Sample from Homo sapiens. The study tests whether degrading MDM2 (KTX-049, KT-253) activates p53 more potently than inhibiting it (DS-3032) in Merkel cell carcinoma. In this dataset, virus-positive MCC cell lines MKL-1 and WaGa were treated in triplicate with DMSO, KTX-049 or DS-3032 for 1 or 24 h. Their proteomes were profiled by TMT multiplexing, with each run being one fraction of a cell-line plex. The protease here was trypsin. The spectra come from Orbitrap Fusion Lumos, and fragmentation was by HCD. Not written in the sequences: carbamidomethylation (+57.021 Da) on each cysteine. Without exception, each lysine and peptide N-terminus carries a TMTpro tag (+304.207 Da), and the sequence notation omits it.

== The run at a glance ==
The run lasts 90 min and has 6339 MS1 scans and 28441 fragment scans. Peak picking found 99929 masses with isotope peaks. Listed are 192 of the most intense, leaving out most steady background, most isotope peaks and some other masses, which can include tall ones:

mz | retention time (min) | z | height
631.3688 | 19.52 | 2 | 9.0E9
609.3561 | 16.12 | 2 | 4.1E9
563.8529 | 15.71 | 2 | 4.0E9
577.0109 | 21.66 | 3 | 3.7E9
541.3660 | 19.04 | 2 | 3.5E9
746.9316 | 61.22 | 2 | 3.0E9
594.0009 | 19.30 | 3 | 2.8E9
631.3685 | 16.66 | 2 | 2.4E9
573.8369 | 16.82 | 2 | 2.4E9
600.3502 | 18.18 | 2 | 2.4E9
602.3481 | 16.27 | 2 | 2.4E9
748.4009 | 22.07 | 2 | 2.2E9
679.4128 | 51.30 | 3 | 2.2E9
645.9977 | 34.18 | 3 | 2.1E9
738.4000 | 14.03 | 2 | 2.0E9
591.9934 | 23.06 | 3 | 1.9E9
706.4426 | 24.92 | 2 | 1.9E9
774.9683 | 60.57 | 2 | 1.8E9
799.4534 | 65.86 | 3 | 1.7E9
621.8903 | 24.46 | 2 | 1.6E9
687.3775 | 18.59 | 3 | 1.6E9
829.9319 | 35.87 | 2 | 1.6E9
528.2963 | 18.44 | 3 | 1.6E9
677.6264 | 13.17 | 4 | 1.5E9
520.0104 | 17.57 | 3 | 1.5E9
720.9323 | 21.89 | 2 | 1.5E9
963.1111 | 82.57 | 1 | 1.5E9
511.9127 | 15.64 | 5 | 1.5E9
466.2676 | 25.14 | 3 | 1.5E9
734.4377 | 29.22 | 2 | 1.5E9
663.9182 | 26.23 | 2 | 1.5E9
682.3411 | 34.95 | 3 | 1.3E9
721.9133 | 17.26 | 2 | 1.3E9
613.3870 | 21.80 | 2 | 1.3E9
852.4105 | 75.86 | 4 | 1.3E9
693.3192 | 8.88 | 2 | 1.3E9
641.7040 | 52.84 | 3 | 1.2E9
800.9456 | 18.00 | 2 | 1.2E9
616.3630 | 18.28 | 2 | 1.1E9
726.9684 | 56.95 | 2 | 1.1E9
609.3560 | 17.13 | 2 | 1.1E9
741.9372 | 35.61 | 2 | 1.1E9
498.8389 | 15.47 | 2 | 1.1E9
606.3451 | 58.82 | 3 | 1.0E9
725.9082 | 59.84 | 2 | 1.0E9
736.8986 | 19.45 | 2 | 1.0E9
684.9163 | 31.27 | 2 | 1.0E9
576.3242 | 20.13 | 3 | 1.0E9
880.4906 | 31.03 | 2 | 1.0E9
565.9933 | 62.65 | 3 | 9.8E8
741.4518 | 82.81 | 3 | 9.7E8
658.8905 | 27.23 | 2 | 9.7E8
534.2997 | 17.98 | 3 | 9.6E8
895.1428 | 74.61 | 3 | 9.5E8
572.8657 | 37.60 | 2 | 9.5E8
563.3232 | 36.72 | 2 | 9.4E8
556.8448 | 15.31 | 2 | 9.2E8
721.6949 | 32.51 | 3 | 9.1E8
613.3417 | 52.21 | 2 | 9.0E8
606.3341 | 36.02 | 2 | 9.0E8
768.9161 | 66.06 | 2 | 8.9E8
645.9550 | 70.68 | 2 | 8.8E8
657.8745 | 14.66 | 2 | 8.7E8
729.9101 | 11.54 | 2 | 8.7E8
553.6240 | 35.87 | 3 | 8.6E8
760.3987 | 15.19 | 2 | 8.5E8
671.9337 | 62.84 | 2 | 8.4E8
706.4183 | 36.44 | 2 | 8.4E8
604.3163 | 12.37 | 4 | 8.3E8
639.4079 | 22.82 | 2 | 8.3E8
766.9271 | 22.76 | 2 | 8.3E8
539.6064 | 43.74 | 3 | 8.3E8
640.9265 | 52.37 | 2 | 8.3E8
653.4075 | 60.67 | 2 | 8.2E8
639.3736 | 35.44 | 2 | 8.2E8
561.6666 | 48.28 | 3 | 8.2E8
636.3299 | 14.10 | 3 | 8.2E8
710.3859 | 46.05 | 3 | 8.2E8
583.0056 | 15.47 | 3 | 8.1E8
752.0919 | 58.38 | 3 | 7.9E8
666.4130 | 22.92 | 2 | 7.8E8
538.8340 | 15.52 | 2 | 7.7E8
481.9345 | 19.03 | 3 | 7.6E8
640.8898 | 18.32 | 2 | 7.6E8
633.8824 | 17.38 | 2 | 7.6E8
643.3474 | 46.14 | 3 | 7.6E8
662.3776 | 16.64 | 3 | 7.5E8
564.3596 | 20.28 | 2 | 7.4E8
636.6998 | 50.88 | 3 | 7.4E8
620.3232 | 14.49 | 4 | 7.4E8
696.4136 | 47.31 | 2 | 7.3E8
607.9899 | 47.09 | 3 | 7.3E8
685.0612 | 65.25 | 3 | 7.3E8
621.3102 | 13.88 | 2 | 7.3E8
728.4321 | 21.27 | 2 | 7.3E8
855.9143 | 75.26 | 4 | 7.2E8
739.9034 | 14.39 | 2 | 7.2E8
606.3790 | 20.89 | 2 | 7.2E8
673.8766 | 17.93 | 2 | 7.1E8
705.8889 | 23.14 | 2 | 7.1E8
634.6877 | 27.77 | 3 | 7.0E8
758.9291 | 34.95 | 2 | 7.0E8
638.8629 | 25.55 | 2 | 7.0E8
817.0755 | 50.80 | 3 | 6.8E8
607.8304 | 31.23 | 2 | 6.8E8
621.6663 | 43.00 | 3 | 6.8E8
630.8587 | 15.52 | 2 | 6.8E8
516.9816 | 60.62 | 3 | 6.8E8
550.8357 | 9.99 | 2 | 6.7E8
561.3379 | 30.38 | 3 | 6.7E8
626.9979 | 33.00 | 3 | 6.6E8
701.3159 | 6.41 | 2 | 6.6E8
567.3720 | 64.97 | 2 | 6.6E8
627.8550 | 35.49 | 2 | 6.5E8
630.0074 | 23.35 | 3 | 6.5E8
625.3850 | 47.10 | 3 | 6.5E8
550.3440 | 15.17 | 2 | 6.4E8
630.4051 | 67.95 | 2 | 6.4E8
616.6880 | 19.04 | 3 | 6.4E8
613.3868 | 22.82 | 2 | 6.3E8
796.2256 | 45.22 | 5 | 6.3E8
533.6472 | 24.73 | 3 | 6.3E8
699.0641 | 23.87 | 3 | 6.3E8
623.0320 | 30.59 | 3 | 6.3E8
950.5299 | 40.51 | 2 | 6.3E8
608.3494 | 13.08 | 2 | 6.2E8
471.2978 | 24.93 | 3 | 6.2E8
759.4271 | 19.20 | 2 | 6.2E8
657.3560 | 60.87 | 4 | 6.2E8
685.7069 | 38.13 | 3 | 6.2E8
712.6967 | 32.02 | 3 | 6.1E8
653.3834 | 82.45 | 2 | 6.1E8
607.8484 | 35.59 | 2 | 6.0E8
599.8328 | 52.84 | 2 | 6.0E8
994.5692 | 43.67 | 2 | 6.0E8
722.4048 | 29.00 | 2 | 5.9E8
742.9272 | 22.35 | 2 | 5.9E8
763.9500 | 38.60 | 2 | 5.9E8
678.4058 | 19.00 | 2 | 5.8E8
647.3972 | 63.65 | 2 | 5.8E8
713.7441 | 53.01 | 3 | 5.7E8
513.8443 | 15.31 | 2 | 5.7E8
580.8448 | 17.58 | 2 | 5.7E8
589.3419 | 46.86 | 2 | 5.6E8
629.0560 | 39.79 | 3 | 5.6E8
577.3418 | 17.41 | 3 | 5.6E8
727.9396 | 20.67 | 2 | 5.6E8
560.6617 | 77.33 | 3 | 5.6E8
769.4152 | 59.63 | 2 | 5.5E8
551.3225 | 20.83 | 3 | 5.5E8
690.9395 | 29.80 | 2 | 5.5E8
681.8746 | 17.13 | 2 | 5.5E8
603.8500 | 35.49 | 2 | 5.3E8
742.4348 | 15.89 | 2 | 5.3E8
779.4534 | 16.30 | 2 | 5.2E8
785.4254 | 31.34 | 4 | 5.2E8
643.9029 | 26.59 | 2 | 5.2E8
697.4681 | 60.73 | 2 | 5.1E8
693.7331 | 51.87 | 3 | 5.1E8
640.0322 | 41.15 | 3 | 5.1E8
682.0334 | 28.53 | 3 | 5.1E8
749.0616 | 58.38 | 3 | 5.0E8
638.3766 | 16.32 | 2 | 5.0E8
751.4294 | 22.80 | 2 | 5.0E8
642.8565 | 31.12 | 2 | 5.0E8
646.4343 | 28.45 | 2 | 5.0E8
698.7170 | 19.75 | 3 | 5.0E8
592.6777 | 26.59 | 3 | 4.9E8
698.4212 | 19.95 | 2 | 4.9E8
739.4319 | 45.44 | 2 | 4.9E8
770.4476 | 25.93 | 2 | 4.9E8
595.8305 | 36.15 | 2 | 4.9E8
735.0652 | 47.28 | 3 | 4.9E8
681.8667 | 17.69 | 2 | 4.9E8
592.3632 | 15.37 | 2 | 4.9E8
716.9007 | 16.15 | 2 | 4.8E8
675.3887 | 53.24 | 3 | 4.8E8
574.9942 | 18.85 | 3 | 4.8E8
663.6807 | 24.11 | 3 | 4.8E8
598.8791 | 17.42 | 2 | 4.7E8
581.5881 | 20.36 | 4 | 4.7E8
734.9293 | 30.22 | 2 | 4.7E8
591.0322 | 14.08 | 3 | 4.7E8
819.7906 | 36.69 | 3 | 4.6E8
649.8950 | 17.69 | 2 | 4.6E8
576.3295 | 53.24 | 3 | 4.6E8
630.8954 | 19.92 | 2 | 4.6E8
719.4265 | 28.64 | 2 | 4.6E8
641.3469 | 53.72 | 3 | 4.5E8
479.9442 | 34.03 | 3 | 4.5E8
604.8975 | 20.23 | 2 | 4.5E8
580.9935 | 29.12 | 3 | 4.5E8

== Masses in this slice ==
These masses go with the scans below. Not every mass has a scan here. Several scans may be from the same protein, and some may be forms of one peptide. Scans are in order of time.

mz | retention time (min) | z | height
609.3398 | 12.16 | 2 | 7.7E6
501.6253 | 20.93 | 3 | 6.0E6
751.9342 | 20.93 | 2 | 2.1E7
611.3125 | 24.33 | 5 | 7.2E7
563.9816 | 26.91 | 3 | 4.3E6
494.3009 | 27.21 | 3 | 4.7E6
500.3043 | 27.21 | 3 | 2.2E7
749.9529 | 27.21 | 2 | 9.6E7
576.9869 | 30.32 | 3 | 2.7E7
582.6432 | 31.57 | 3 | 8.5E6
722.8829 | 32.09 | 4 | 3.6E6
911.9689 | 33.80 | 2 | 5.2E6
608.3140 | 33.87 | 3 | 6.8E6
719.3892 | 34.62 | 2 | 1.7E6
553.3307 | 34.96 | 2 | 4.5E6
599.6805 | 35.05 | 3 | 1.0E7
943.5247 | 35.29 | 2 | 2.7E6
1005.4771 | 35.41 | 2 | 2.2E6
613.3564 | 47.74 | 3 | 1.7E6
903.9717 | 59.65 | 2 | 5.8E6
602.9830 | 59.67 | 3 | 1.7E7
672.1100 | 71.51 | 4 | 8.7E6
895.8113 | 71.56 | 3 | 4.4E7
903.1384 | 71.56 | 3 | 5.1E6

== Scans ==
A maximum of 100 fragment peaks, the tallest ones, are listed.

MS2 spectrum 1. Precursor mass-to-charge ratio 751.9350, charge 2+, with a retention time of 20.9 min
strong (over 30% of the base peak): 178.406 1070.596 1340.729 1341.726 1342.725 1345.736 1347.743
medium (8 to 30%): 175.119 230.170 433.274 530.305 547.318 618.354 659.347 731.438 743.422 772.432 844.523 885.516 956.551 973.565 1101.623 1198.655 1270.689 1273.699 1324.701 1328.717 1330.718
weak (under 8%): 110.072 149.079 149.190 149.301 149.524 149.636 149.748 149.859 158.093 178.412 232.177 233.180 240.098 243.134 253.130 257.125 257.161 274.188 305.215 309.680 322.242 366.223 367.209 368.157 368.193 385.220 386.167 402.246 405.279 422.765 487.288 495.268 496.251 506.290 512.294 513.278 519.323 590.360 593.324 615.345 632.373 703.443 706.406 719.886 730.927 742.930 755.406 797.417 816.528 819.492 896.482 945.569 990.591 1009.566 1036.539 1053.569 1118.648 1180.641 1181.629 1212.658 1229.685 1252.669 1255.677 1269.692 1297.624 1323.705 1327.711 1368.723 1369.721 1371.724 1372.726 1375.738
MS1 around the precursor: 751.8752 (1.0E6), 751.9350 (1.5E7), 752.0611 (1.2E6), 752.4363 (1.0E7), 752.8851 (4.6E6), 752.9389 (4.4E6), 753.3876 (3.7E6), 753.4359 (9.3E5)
Peptide call: QNALLEQQVR
Probability: 0.99
Protein: Protein max (MAX, P61244)
Identified fragments: y1 = 175.119, y2 = 274.188, y3 = 402.246, y4 = 530.305, y5 = 659.347, y6 = 772.432, y7 = 885.516, y8 = 956.551, y9 = 1070.596, b1 = 433.274, b2 = 547.318, b3 = 618.354, b4 = 731.438, b5 = 844.523, b6 = 973.565, b7 = 1101.623, b8 = 1229.685, y1-NH3 = 158.093, y2-NH3 = 257.161, y3-NH3 = 385.220, y4-H2O = 512.294, y4-NH3 = 513.278, y6-NH3 = 755.406, y9-NH3 = 1053.569, b8-NH3 = 1212.658, a1 = 405.279, a2 = 519.323, a3 = 590.360, a4 = 703.443, a5 = 816.528, a6 = 945.569, p-H2O 2+ = 742.930, p-NH3 2+ = 743.422, internal EQQ-H2O = 368.157, internal EQQ = 386.167, whole tag = 305.215

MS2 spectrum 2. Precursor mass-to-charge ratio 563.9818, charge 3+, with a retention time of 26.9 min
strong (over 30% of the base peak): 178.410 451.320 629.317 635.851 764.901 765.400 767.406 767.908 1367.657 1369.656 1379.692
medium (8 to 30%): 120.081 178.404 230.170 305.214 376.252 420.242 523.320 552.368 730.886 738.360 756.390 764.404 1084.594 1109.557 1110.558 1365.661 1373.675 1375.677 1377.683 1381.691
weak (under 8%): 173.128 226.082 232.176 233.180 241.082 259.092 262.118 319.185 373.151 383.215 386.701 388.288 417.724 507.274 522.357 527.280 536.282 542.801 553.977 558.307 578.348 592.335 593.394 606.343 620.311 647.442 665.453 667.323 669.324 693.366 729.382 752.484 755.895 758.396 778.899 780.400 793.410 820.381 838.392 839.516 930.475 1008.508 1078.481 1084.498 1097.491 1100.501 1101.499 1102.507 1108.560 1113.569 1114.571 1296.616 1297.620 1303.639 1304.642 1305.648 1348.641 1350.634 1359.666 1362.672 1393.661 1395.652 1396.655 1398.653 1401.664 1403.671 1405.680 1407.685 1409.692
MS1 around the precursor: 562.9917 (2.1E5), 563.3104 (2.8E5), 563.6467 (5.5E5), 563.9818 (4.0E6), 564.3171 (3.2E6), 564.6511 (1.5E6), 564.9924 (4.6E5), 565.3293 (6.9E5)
Peptide call: unknown

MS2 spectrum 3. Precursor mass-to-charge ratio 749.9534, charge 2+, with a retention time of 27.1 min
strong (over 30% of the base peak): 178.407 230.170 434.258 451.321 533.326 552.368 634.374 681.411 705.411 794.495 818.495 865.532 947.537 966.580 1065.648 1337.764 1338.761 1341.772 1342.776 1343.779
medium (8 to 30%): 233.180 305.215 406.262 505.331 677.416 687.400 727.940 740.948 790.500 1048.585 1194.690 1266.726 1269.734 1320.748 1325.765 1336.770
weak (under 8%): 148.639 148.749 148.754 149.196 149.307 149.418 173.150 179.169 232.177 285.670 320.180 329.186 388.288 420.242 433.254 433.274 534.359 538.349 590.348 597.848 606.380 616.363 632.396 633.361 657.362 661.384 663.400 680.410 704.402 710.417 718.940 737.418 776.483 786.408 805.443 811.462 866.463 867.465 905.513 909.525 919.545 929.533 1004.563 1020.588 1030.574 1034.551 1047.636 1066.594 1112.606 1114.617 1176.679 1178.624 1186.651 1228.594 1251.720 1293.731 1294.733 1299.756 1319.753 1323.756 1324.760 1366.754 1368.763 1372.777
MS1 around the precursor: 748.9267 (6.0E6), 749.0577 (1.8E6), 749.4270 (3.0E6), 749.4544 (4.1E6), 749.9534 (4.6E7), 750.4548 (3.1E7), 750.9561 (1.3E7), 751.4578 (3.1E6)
Peptide call: EVTAIETK
Probability: 0.99
Protein: Structural maintenance of chromosomes protein 1A (SMC1A, Q14683)
Identified fragments: y1 = 451.321, y2 = 552.368, y3 = 681.411, y4 = 794.495, y5 = 865.532, y5 2+ = 433.274, y6 = 966.580, y7 = 1065.648, b1 = 434.258, b2 = 533.326, b3 = 634.374, b4 = 705.411, b5 = 818.495, b6 = 947.537, b7 = 1048.585, y2-H2O = 534.359, y3-H2O = 663.400, y4-H2O = 776.483, y7-H2O = 1047.636, b3-H2O = 616.363, b4-H2O = 687.400, b6-H2O = 929.533, b7-H2O = 1030.574, a1 = 406.262, a2 = 505.331, a3 = 606.380, a4 = 677.416, a5 = 790.500, a6 = 919.545, a7 = 1020.588, p-H2O 2+ = 740.948, whole tag = 305.215

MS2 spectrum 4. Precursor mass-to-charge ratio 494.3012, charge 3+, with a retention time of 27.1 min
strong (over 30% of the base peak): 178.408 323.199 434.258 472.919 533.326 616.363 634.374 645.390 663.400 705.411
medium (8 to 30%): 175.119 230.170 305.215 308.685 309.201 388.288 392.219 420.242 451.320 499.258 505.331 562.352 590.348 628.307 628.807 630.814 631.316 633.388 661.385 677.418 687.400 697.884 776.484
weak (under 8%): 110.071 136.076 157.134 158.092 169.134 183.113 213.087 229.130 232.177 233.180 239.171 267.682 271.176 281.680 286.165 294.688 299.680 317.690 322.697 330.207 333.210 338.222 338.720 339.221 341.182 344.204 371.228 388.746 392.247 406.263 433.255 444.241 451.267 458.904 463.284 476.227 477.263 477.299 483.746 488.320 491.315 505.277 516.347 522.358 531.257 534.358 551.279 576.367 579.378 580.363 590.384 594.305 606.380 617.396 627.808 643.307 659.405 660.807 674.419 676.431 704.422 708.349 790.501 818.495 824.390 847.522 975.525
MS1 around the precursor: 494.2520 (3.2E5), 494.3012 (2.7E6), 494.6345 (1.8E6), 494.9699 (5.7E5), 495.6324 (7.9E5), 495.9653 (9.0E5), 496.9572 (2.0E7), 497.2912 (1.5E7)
Against scan 3, this peptide measures about 18.01 Da lighter. Shared peaks include that scan's b1, b2, b3, b4, b5 and y1. Moved by the same mass: scan 3's y2 to 534.358, y3 to 663.400, y4 to 776.484, y5 to 847.522.
Peptide call: EVTAIET(-18.01)K
Probability: 0.90
Protein: Structural maintenance of chromosomes protein 1A (SMC1A, Q14683)
Identified fragments: y1 = 451.320, y2 = 534.358, y2 2+ = 267.682, y3 = 663.400, y4 = 776.484, y4 2+ = 388.746, y5 = 847.522, b1 = 434.258, b2 = 533.326, b3 = 634.374, b4 = 705.411, b5 = 818.495, y2-H2O = 516.347, y3-H2O = 645.390, y3-H2O 2+ = 323.199, b3-H2O = 616.363, b4-H2O = 687.400, a1 = 406.263, a2 = 505.331, a3 = 606.380, a4 = 677.418, a5 = 790.501, internal ET(-18.01) = 213.087, whole tag = 305.215

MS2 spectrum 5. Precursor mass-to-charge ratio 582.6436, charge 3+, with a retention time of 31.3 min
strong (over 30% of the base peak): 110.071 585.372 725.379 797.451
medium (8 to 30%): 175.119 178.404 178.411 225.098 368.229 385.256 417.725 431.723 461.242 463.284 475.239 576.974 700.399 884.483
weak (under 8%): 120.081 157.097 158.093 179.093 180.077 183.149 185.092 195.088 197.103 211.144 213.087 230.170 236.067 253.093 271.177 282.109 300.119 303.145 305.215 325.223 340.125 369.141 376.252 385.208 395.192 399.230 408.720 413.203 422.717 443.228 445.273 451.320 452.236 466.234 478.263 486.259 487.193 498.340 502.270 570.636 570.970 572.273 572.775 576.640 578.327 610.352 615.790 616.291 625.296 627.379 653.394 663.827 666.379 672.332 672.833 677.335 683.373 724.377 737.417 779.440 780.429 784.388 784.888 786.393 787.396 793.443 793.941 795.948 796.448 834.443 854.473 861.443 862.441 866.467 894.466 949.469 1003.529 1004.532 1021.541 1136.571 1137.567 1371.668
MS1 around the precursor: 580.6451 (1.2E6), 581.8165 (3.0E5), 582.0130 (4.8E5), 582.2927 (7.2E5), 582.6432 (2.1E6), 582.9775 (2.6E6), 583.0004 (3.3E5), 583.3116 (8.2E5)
Peptide call: ASFDHSPDSLPLR
Probability: 0.99
Protein: Lysine-specific histone demethylase 2 (KDM1B, Q8NB78)
Identified fragments: y1 = 175.119, y3 = 385.256, y4 = 498.340, y5 = 585.372, y6 = 700.399, y7 = 797.451, y7 2+ = 399.230, y8 = 884.483, y9 = 1021.541, y10 = 1136.571, b1 = 376.252, b2 = 463.284, b3 = 610.352, b4 = 725.379, b5 = 862.441, b5 2+ = 431.723, b6 = 949.469, b6 2+ = 475.239, y1-NH3 = 158.093, y2-NH3 = 271.177, y3-NH3 = 368.229, y6-NH3 = 683.373, y7-H2O = 779.440, y7-NH3 = 780.429, y8-H2O = 866.467, y9-H2O = 1003.529, y9-H2O 2+ = 502.270, b2-H2O = 445.273, b5-H2O 2+ = 422.717, b6-H2O 2+ = 466.234, b8-H2O 2+ = 572.273, b9-H2O 2+ = 615.790, b10-H2O 2+ = 672.332, a5 = 834.443, p-H2O 3+ = 576.640, internal SP-CO = 157.097, internal LP-CO = 183.149, internal SP = 185.092, internal HS-CO = 197.103, internal LP = 211.144, internal PD = 213.087, internal HS = 225.098, internal DH = 253.093, internal SPD-H2O = 282.109, internal SPD = 300.119, internal DHS = 340.125, internal PDSL = 413.203, internal SFDH = 487.193, imm H = 110.071, imm F = 120.081, whole tag = 305.215, b8-H2O 2+ iso1 = 572.775, y9-H2O iso1 = 1004.532, y10 iso1 = 1137.567

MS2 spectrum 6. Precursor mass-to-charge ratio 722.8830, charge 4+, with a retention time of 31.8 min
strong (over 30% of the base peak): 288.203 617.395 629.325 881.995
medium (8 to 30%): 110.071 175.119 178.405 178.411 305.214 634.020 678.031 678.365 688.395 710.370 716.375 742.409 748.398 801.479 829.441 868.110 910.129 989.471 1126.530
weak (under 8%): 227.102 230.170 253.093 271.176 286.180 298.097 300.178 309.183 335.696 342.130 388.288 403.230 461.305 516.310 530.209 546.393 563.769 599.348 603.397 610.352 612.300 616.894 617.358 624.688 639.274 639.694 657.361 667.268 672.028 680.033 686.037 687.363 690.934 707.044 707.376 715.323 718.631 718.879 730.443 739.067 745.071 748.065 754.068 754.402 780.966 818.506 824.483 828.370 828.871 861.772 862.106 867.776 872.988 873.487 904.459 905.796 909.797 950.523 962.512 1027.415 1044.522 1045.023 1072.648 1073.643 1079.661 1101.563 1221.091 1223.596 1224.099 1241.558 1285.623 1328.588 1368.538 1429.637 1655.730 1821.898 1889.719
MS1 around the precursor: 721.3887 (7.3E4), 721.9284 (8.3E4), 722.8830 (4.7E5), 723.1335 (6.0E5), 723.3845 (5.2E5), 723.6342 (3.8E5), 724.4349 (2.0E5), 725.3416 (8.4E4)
Peptide call: PNTAIKPETSDHCSLPEDLR
Probability: 0.99
Protein: Lysine-specific histone demethylase 2 (KDM1B, Q8NB78)
Identified fragments: y1 = 175.119, y2 = 288.203, y3 = 403.230, y5 = 629.325, y6 = 742.409, y7 = 829.441, y8 = 989.471, y9 = 1126.530, y9 2+ = 563.769, y10 = 1241.558, y11 = 1328.588, y12 = 1429.637, y12 2+ = 715.323, y14 = 1655.730, y14 2+ = 828.370, y15 2+ = 1044.522, b2 = 516.310, b3 = 617.358, b4 = 688.395, b5 = 801.479, b6 2+ = 617.395, b8 2+ = 730.443, b9 2+ = 780.966, b10 2+ = 824.483, b11 2+ = 881.995, b12 2+ = 950.523, b12 3+ = 634.020, b13 3+ = 687.363, b14 3+ = 716.375, b15 3+ = 754.068, b18 3+ = 867.776, y2-NH3 = 271.176, y5-NH3 = 612.300, b3-H2O = 599.348, b11-H2O 2+ = 872.988, b11-NH3 2+ = 873.487, p-NH3 4+ = 718.631, internal PE = 227.102, internal DH = 253.093, internal HC = 298.097, internal PED = 342.130, internal PETSD = 530.209, internal IK = 546.393, internal PETSDH = 667.268, imm H = 110.071, whole tag = 305.214, p-NH3 4+ iso1 = 718.879, b15 3+ iso1 = 754.402, y14 2+ iso1 = 828.871, b18 3+ iso1 = 868.110, y15 2+ iso1 = 1045.023

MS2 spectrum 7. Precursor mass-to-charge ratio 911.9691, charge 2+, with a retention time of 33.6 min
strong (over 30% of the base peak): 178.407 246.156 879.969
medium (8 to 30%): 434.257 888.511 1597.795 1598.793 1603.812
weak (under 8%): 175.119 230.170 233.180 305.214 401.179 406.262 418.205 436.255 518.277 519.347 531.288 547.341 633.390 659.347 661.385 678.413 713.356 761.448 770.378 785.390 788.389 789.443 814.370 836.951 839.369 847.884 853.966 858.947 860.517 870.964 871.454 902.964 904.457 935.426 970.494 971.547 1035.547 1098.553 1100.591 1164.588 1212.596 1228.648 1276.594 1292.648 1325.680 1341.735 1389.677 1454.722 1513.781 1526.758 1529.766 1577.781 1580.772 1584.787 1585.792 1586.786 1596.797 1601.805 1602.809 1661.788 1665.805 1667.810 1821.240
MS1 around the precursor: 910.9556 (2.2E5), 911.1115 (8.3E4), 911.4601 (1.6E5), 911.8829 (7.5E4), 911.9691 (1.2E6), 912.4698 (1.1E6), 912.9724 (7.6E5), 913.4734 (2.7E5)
Peptide call: ELNQVM(+15.99)EQLGDAR
Probability: 0.99
Protein: Structural maintenance of chromosomes protein 1A (SMC1A, Q14683)
Identified fragments: y1 = 175.119, y2 = 246.156, y4 = 418.205, y5 = 531.288, y6 = 659.347, y7 = 788.389, y8 = 935.426, y11 = 1276.594, y12 = 1389.677, b1 = 434.257, b2 = 547.341, b3 = 661.385, b4 = 789.443, b5 = 888.511, b6 = 1035.547, b7 = 1164.588, b8 = 1292.648, b11 = 1577.781, y4-NH3 = 401.179, y7-H2O = 770.378, y9-CH4SO = 970.494, y10-CH4SO = 1098.553, y11-CH4SO = 1212.596, y12-CH4SO = 1325.680, b6-CH4SO = 971.547, b7-CH4SO = 1100.591, b8-CH4SO = 1228.648, b9-CH4SO = 1341.735, b11-CH4SO = 1513.781, a1 = 406.262, a2 = 519.347, a3 = 633.390, a4 = 761.448, a5 = 860.517, p-CH4SO 2+ = 879.969, p-H2O 2+ = 902.964, whole tag = 305.214

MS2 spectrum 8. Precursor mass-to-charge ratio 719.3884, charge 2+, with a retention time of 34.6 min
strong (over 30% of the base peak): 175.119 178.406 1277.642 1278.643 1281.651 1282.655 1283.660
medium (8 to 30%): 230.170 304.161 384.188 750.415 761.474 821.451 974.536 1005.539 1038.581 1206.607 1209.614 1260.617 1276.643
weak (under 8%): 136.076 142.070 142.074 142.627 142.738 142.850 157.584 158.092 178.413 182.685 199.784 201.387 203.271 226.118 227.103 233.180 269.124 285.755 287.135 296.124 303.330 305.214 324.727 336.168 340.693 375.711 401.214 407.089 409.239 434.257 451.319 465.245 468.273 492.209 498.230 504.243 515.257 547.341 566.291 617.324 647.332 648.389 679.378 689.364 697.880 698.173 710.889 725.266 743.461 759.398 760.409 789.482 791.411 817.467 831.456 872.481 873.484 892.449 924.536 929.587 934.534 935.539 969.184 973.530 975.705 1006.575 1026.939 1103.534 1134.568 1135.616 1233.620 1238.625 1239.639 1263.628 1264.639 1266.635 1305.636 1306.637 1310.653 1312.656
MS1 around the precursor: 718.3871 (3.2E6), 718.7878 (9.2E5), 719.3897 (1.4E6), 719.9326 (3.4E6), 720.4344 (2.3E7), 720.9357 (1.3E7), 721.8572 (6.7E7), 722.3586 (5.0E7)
Peptide call: CTLAALAEER
Probability: 0.90
Protein: tRNA (guanine(27)-N(2))-dimethyltransferase (TRMT1L, Q7Z2T5)
Identified fragments: y1 = 175.119, y2 = 304.161, y4 = 504.243, y5 = 617.324, y7 = 759.398, y8 = 872.481, y9 = 973.530, b1 = 465.245, b2 = 566.291, b3 = 679.378, b4 = 750.415, b5 = 821.451, b6 = 934.534, y1-NH3 = 158.092, y2-NH3 = 287.135, y6-NH3 2+ = 336.168, whole tag = 305.214

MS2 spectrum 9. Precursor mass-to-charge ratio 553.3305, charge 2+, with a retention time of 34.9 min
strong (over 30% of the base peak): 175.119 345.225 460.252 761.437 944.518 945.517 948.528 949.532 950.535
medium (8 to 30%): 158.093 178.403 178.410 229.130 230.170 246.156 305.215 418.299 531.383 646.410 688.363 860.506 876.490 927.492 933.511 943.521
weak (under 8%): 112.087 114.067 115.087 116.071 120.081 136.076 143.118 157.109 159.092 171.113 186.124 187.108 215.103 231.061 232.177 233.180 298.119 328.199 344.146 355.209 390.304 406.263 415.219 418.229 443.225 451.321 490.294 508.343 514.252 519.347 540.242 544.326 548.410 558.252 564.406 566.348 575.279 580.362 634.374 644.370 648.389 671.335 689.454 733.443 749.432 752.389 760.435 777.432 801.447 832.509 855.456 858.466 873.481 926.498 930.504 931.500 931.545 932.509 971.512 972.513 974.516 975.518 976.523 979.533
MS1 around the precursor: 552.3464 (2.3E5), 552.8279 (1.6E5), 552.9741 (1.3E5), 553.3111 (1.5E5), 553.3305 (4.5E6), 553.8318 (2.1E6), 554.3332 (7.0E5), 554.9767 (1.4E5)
Peptide call: LVEDVAR
Probability: 0.95
Protein: Receptor-type tyrosine-protein phosphatase N2 (PTPRN2, Q92932)
Identified fragments: y1 = 175.119, y2 = 246.156, y3 = 345.225, y4 = 460.252, y6 = 688.363, b1 = 418.299, b3 = 646.410, b4 = 761.437, b5 = 860.506, b6 = 931.545, y1-H2O = 157.109, y1-NH3 = 158.093, y2-NH3 = 229.130, y3-NH3 = 328.199, y4-NH3 = 443.225, y6-NH3 = 671.335, a1 = 390.304, a4 = 733.443, a5 = 832.509, p-H2O 2+ = 544.326, internal VA-CO = 143.118, internal VA = 171.113, internal DV-CO = 187.108, internal DV = 215.103, internal VED = 344.146, imm R-NH3 = 112.087, whole tag = 305.215

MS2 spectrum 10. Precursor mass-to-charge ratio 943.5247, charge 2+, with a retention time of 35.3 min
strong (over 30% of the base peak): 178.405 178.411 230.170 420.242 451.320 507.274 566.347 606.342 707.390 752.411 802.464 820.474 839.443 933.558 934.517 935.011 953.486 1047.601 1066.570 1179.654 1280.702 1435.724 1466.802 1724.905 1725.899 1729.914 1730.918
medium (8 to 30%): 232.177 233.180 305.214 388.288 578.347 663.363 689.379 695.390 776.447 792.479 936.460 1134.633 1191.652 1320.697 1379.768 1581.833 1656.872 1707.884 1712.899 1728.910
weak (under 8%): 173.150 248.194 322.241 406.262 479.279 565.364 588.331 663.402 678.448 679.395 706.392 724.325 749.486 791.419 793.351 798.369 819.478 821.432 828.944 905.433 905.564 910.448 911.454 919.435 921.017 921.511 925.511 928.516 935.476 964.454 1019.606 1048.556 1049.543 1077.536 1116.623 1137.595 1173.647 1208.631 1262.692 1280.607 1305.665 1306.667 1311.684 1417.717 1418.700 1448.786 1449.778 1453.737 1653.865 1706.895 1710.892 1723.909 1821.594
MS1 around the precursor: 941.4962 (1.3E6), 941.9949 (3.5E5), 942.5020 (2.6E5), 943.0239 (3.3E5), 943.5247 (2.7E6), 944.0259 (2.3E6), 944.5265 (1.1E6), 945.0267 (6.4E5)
Peptide call: DSVTILNSGEDK
Probability: 0.99
Protein: Inositol polyphosphate 5-phosphatase OCRL (OCRL, Q01968)
Identified fragments: y1 = 451.320, y2 = 566.347, y3 = 695.390, y4 = 752.411, y5 = 839.443, y6 = 953.486, y7 = 1066.570, y8 = 1179.654, y9 = 1280.702, y10 = 1379.768, y11 = 1466.802, b1 = 420.242, b2 = 507.274, b3 = 606.342, b4 = 707.390, b5 = 820.474, b6 = 933.558, b7 = 1047.601, b8 = 1134.633, b9 = 1191.652, b10 = 1320.697, b11 = 1435.724, y5-H2O = 821.432, y6-H2O = 935.476, y6-NH3 = 936.460, y7-H2O = 1048.556, y7-NH3 = 1049.543, y9-H2O = 1262.692, y11-H2O = 1448.786, y11-NH3 = 1449.778, b3-H2O = 588.331, b4-H2O = 689.379, b5-H2O = 802.464, b8-H2O = 1116.623, b9-H2O = 1173.647, b11-H2O = 1417.717, b11-NH3 = 1418.700, a2 = 479.279, a3 = 578.347, a4 = 679.395, a5 = 792.479, a6 = 905.564, a7 = 1019.606, p-H2O 2+ = 934.517, p-NH3 2+ = 935.011, whole tag = 305.214

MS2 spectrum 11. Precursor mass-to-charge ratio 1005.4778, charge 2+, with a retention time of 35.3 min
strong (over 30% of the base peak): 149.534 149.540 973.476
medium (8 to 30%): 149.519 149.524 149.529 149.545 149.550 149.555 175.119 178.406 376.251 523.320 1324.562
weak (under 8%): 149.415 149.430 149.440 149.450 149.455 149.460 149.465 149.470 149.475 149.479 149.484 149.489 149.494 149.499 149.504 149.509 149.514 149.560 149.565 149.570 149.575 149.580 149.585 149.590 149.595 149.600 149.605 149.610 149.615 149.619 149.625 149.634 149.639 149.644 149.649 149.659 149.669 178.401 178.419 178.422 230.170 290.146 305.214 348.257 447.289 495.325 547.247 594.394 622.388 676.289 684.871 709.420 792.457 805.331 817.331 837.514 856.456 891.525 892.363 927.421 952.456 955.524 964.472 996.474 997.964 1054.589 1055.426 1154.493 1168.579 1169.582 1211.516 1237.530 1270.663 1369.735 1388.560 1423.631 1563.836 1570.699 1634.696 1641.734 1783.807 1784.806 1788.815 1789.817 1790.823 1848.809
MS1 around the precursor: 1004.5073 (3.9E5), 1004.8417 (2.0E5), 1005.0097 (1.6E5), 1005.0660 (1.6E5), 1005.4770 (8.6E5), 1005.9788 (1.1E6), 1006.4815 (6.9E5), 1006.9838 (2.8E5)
Peptide call: AFVSM(+15.99)VYSEEGAEDR
Probability: 0.99
Protein: Structural maintenance of chromosomes protein 1A (SMC1A, Q14683)
Identified fragments: y1 = 175.119, y2 = 290.146, y5 = 547.247, y6 = 676.289, y7 = 805.331, y8 = 892.363, y9 = 1055.426, y10 = 1154.493, y12 = 1388.560, y14 = 1634.696, b1 = 376.251, b2 = 523.320, b3 = 622.388, b4 = 709.420, b5 = 856.456, b6 = 955.524, y11-CH4SO = 1237.530, y12-CH4SO = 1324.562, y13-CH4SO = 1423.631, y14-CH4SO = 1570.699, b5-CH4SO = 792.457, b6-CH4SO = 891.525, b7-CH4SO = 1054.589, b9-CH4SO = 1270.663, a1 = 348.257, a2 = 495.325, a3 = 594.394, p-CH4SO 2+ = 973.476, p-H2O 2+ = 996.474, whole tag = 305.214

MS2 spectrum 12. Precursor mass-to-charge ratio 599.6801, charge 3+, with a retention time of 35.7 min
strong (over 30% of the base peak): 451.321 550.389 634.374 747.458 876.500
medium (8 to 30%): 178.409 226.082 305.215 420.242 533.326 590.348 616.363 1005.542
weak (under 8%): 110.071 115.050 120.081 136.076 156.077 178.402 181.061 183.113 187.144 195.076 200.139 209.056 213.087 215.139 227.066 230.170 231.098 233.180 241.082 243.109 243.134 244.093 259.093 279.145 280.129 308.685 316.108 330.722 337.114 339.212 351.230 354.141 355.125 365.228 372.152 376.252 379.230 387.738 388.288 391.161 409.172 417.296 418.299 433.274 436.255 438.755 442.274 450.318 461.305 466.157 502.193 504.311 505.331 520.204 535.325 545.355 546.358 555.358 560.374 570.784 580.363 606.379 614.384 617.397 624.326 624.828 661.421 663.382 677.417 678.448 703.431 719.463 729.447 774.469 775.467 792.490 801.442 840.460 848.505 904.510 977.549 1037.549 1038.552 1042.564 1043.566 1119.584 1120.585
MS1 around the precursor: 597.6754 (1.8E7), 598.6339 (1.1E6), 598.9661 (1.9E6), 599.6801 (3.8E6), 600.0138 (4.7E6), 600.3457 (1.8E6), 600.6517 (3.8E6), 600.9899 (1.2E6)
Peptide call: DLTLEENQVK
Probability: 0.99
Protein: Structural maintenance of chromosomes protein 1A (SMC1A, Q14683)
Identified fragments: y1 = 451.321, y2 = 550.389, y3 = 678.448, y4 = 792.490, b1 = 420.242, b2 = 533.326, b3 = 634.374, b4 = 747.458, b5 = 876.500, b6 = 1005.542, b7 = 1119.584, y3-NH3 = 661.421, y4-NH3 = 775.467, y5-NH3 = 904.510, b3-H2O = 616.363, b4-H2O = 729.447, a2 = 505.331, a3 = 606.379, a4 = 719.463, a5 = 848.505, a6 = 977.549, internal LT-CO = 187.144, internal LT = 215.139, internal EN-H2O = 226.082, internal EE-CO = 231.098, internal EE-H2O = 241.082, internal NQ = 243.109, internal LE = 243.134, internal EN = 244.093, internal EE = 259.093, internal ENQ-H2O = 354.141, internal ENQ = 372.152, whole tag = 305.215, b7 iso1 = 1120.585

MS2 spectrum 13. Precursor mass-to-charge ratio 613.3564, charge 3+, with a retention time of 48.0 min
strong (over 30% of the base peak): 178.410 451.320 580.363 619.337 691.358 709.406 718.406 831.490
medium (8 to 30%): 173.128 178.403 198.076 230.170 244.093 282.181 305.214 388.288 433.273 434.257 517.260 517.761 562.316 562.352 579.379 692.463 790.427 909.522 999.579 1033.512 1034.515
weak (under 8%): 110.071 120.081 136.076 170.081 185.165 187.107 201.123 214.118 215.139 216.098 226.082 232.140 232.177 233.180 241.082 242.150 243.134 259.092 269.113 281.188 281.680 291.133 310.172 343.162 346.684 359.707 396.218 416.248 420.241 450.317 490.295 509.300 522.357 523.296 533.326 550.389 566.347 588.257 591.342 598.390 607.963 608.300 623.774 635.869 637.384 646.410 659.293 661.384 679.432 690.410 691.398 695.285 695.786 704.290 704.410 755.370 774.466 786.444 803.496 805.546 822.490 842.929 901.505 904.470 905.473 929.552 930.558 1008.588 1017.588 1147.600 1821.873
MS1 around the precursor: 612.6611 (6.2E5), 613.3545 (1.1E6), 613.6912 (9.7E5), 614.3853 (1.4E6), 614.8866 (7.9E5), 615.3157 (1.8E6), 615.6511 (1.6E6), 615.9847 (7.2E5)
Peptide call: EQEVNELLQK
Probability: 0.99
Protein: Ankycorbin (RAI14, Q9P0K7)
Identified fragments: y1 = 451.320, y2 = 579.379, y3 = 692.463, y4 = 805.546, b1 = 434.257, b2 = 562.316, b3 = 691.358, b4 = 790.427, b5 = 904.470, b6 = 1033.512, y2-NH3 = 562.352, y2-NH3 2+ = 281.680, internal EVN = 343.162, whole tag = 305.214

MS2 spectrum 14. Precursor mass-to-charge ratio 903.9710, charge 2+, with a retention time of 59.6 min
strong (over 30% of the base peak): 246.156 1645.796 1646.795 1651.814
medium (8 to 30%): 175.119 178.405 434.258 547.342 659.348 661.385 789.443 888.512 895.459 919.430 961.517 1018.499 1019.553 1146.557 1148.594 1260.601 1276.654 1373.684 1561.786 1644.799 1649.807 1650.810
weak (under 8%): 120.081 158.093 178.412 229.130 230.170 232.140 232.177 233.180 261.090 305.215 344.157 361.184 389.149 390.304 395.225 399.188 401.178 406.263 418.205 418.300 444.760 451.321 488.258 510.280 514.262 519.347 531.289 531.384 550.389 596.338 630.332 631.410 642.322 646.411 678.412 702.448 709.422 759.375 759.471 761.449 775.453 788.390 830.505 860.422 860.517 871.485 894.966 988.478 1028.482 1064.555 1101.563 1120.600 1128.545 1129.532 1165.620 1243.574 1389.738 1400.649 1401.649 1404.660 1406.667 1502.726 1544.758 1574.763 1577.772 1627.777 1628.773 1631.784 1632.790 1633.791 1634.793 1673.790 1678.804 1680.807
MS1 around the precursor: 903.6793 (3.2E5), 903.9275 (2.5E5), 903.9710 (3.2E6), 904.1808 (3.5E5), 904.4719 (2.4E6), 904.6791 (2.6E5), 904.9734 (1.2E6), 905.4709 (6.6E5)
Against scan 7, the neutral mass is about 16.00 Da lighter. The peaks in common include that scan's b4, b5, y1, y2, y4, y5, y6 and y7. Shifted by that mass: scan 7's b6 to 1019.553, b7 to 1148.594, b8 to 1276.654, b11 to 1561.786, y8 to 919.430.
Peptide call: ELNQVMEQLGDAR
Probability: 0.99
Protein: Structural maintenance of chromosomes protein 1A (SMC1A, Q14683)
Identified fragments: y1 = 175.119, y2 = 246.156, y3 = 361.184, y4 = 418.205, y5 = 531.289, y6 = 659.348, y7 = 788.390, y8 = 919.430, y9 = 1018.499, y10 = 1146.557, y11 = 1260.601, y12 = 1373.684, b1 = 434.258, b2 = 547.342, b3 = 661.385, b4 = 789.443, b5 = 888.512, b6 = 1019.553, b7 = 1148.594, b8 = 1276.654, b9 = 1389.738, b11 = 1561.786, y1-NH3 = 158.093, y2-NH3 = 229.130, y3-NH3 = 344.157, y4-NH3 = 401.178, y5-NH3 = 514.262, y6-NH3 = 642.322, y10-H2O = 1128.545, y10-NH3 = 1129.532, y11-NH3 = 1243.574, b5-NH3 = 871.485, b11-NH3 = 1544.758, a1 = 406.263, a2 = 519.347, a4 = 761.449, a5 = 860.517, a7 = 1120.600, p-H2O 2+ = 894.966, p-NH3 2+ = 895.459, internal ME = 261.090, internal MEQ = 389.149, whole tag = 305.215
Further peaks fit a co-eluting peptide: IIDEEGVESINDM(+15.99)FHENAM(+15.99)LQTENNNLR (4+, m/z 903.68): b2 = 531.384, y5 = 630.332, b3 = 646.411, y6 = 759.375, b4 = 775.453, y7 = 860.422, b6 = 961.517, y8 = 988.478, y9 = 1101.563

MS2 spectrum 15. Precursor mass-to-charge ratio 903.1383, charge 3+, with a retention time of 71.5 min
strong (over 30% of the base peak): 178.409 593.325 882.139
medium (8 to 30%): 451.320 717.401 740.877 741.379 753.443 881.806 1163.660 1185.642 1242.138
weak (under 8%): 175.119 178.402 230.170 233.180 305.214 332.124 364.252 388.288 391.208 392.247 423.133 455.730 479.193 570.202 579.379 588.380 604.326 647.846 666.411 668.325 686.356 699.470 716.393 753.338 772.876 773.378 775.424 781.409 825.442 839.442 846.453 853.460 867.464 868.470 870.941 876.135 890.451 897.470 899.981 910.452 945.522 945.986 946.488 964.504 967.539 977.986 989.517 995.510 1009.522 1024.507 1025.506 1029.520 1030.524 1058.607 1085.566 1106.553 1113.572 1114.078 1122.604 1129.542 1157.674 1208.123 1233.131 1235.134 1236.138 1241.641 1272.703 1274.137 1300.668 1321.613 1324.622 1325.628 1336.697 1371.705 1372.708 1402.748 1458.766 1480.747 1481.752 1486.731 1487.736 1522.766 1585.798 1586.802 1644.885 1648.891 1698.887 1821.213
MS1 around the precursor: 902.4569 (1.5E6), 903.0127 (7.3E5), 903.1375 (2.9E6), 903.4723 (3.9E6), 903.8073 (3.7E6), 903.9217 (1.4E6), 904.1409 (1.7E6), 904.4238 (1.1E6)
Peptide call: no peptide assigned

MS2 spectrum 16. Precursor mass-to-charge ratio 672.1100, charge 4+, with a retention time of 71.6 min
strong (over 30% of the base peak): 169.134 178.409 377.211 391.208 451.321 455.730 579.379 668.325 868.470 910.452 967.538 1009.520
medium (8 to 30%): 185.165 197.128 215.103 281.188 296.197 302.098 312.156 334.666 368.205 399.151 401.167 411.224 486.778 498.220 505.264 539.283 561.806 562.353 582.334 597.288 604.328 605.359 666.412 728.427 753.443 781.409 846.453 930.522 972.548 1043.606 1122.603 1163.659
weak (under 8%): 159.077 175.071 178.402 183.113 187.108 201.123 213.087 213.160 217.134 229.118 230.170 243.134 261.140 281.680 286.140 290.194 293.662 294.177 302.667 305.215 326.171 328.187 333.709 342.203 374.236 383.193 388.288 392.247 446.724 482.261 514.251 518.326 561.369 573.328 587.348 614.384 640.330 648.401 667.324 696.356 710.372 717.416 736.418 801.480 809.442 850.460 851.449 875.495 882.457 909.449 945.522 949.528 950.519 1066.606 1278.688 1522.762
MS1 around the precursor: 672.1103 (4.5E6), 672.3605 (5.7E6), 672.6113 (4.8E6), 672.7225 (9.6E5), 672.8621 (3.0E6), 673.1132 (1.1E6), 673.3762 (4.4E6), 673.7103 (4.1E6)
Peptide call: SM(+15.99)EIEVLVDADPVVDSSQK
Probability: 0.99
Protein: Cytosolic acyl coenzyme A thioester hydrolase (ACOT7, O00154)
Identified fragments: y1 = 451.321, y2 = 579.379, y2 2+ = 290.194, y3 = 666.412, y3 2+ = 333.709, y4 = 753.443, y5 = 868.470, y6 = 967.538, y7 = 1066.606, y8 = 1163.659, y8 2+ = 582.334, y9 = 1278.688, b1 = 392.247, b2 = 539.283, b3 = 668.325, b4 = 781.409, b5 = 910.452, b6 = 1009.520, b7 = 1122.603, b11 = 1522.762, y2-H2O = 561.369, y2-NH3 = 562.353, y2-NH3 2+ = 281.680, y3-H2O = 648.401, y4-NH3 = 736.418, y5-H2O = 850.460, y5-NH3 = 851.449, y6-H2O = 949.528, y6-NH3 = 950.519, y8-H2O 2+ = 573.328, b3-CH4SO = 604.328, b4-CH4SO = 717.416, b5-CH4SO = 846.453, b6-CH4SO = 945.522, a3 = 640.330, a5 = 882.457, internal PV-CO = 169.134, internal SS = 175.071, internal VL-CO = 185.165, internal VD-CO = 187.108, internal PV = 197.128, internal EV-CO = 201.123, internal DP = 213.087, internal VL = 213.160, internal VD = 215.103, internal EV = 229.118, internal EI = 243.134, internal VDA = 286.140, internal PVV = 296.197, internal DAD = 302.098, internal DPV = 312.156, internal LVD = 328.187, internal IEV = 342.203, internal ADPV = 383.193, internal DADP = 399.151, internal VDAD = 401.167, internal DPVV = 411.224, whole tag = 305.215

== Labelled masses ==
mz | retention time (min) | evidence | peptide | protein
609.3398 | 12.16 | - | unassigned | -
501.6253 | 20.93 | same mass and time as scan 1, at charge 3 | QNALLEQQVR | MAX
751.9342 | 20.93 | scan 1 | QNALLEQQVR | MAX
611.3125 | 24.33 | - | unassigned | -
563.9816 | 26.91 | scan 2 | unassigned | -
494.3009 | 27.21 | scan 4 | EVTAIET(-18.01)K | SMC1A
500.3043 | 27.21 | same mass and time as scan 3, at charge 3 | EVTAIETK | SMC1A
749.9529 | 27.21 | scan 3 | EVTAIETK | SMC1A
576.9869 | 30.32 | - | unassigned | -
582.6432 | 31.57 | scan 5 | ASFDHSPDSLPLR | KDM1B
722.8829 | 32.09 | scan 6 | PNTAIKPETSDHCSLPEDLR | KDM1B
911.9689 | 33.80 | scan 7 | ELNQVM(+15.99)EQLGDAR | SMC1A
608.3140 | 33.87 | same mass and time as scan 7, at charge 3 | ELNQVM(+15.99)EQLGDAR | SMC1A
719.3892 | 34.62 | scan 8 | CTLAALAEER | TRMT1L
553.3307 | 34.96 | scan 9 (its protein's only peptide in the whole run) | LVEDVAR | PTPRN2 (rests on one peptide)
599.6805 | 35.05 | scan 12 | DLTLEENQVK | SMC1A
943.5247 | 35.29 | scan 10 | DSVTILNSGEDK | OCRL
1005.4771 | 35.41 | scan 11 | AFVSM(+15.99)VYSEEGAEDR | SMC1A
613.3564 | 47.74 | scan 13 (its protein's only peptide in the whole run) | EQEVNELLQK | RAI14 (rests on one peptide)
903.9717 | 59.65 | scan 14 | ELNQVMEQLGDAR | SMC1A
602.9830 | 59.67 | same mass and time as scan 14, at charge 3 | ELNQVMEQLGDAR | SMC1A
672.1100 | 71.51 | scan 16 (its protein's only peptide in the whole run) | SM(+15.99)EIEVLVDADPVVDSSQK | ACOT7 (rests on one peptide)
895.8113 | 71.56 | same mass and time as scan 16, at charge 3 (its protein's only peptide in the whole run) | SM(+15.99)EIEVLVDADPVVDSSQK | ACOT7 (rests on one peptide)
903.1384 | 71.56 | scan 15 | unassigned | -

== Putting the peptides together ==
- Scans 3, 4, 7, 11, 12 and 14: 4 peptides of Structural maintenance of chromosomes protein 1A (SMC1A, Q14683). These scans cover residues 78-92, 364-373, 476-488 and 911-918 of its 1233 residues.
- Scans 5 and 6: 2 peptides of Lysine-specific histone demethylase 2 (KDM1B, Q8NB78). These scans cover residues 12-24 and 173-192 of its 822 residues.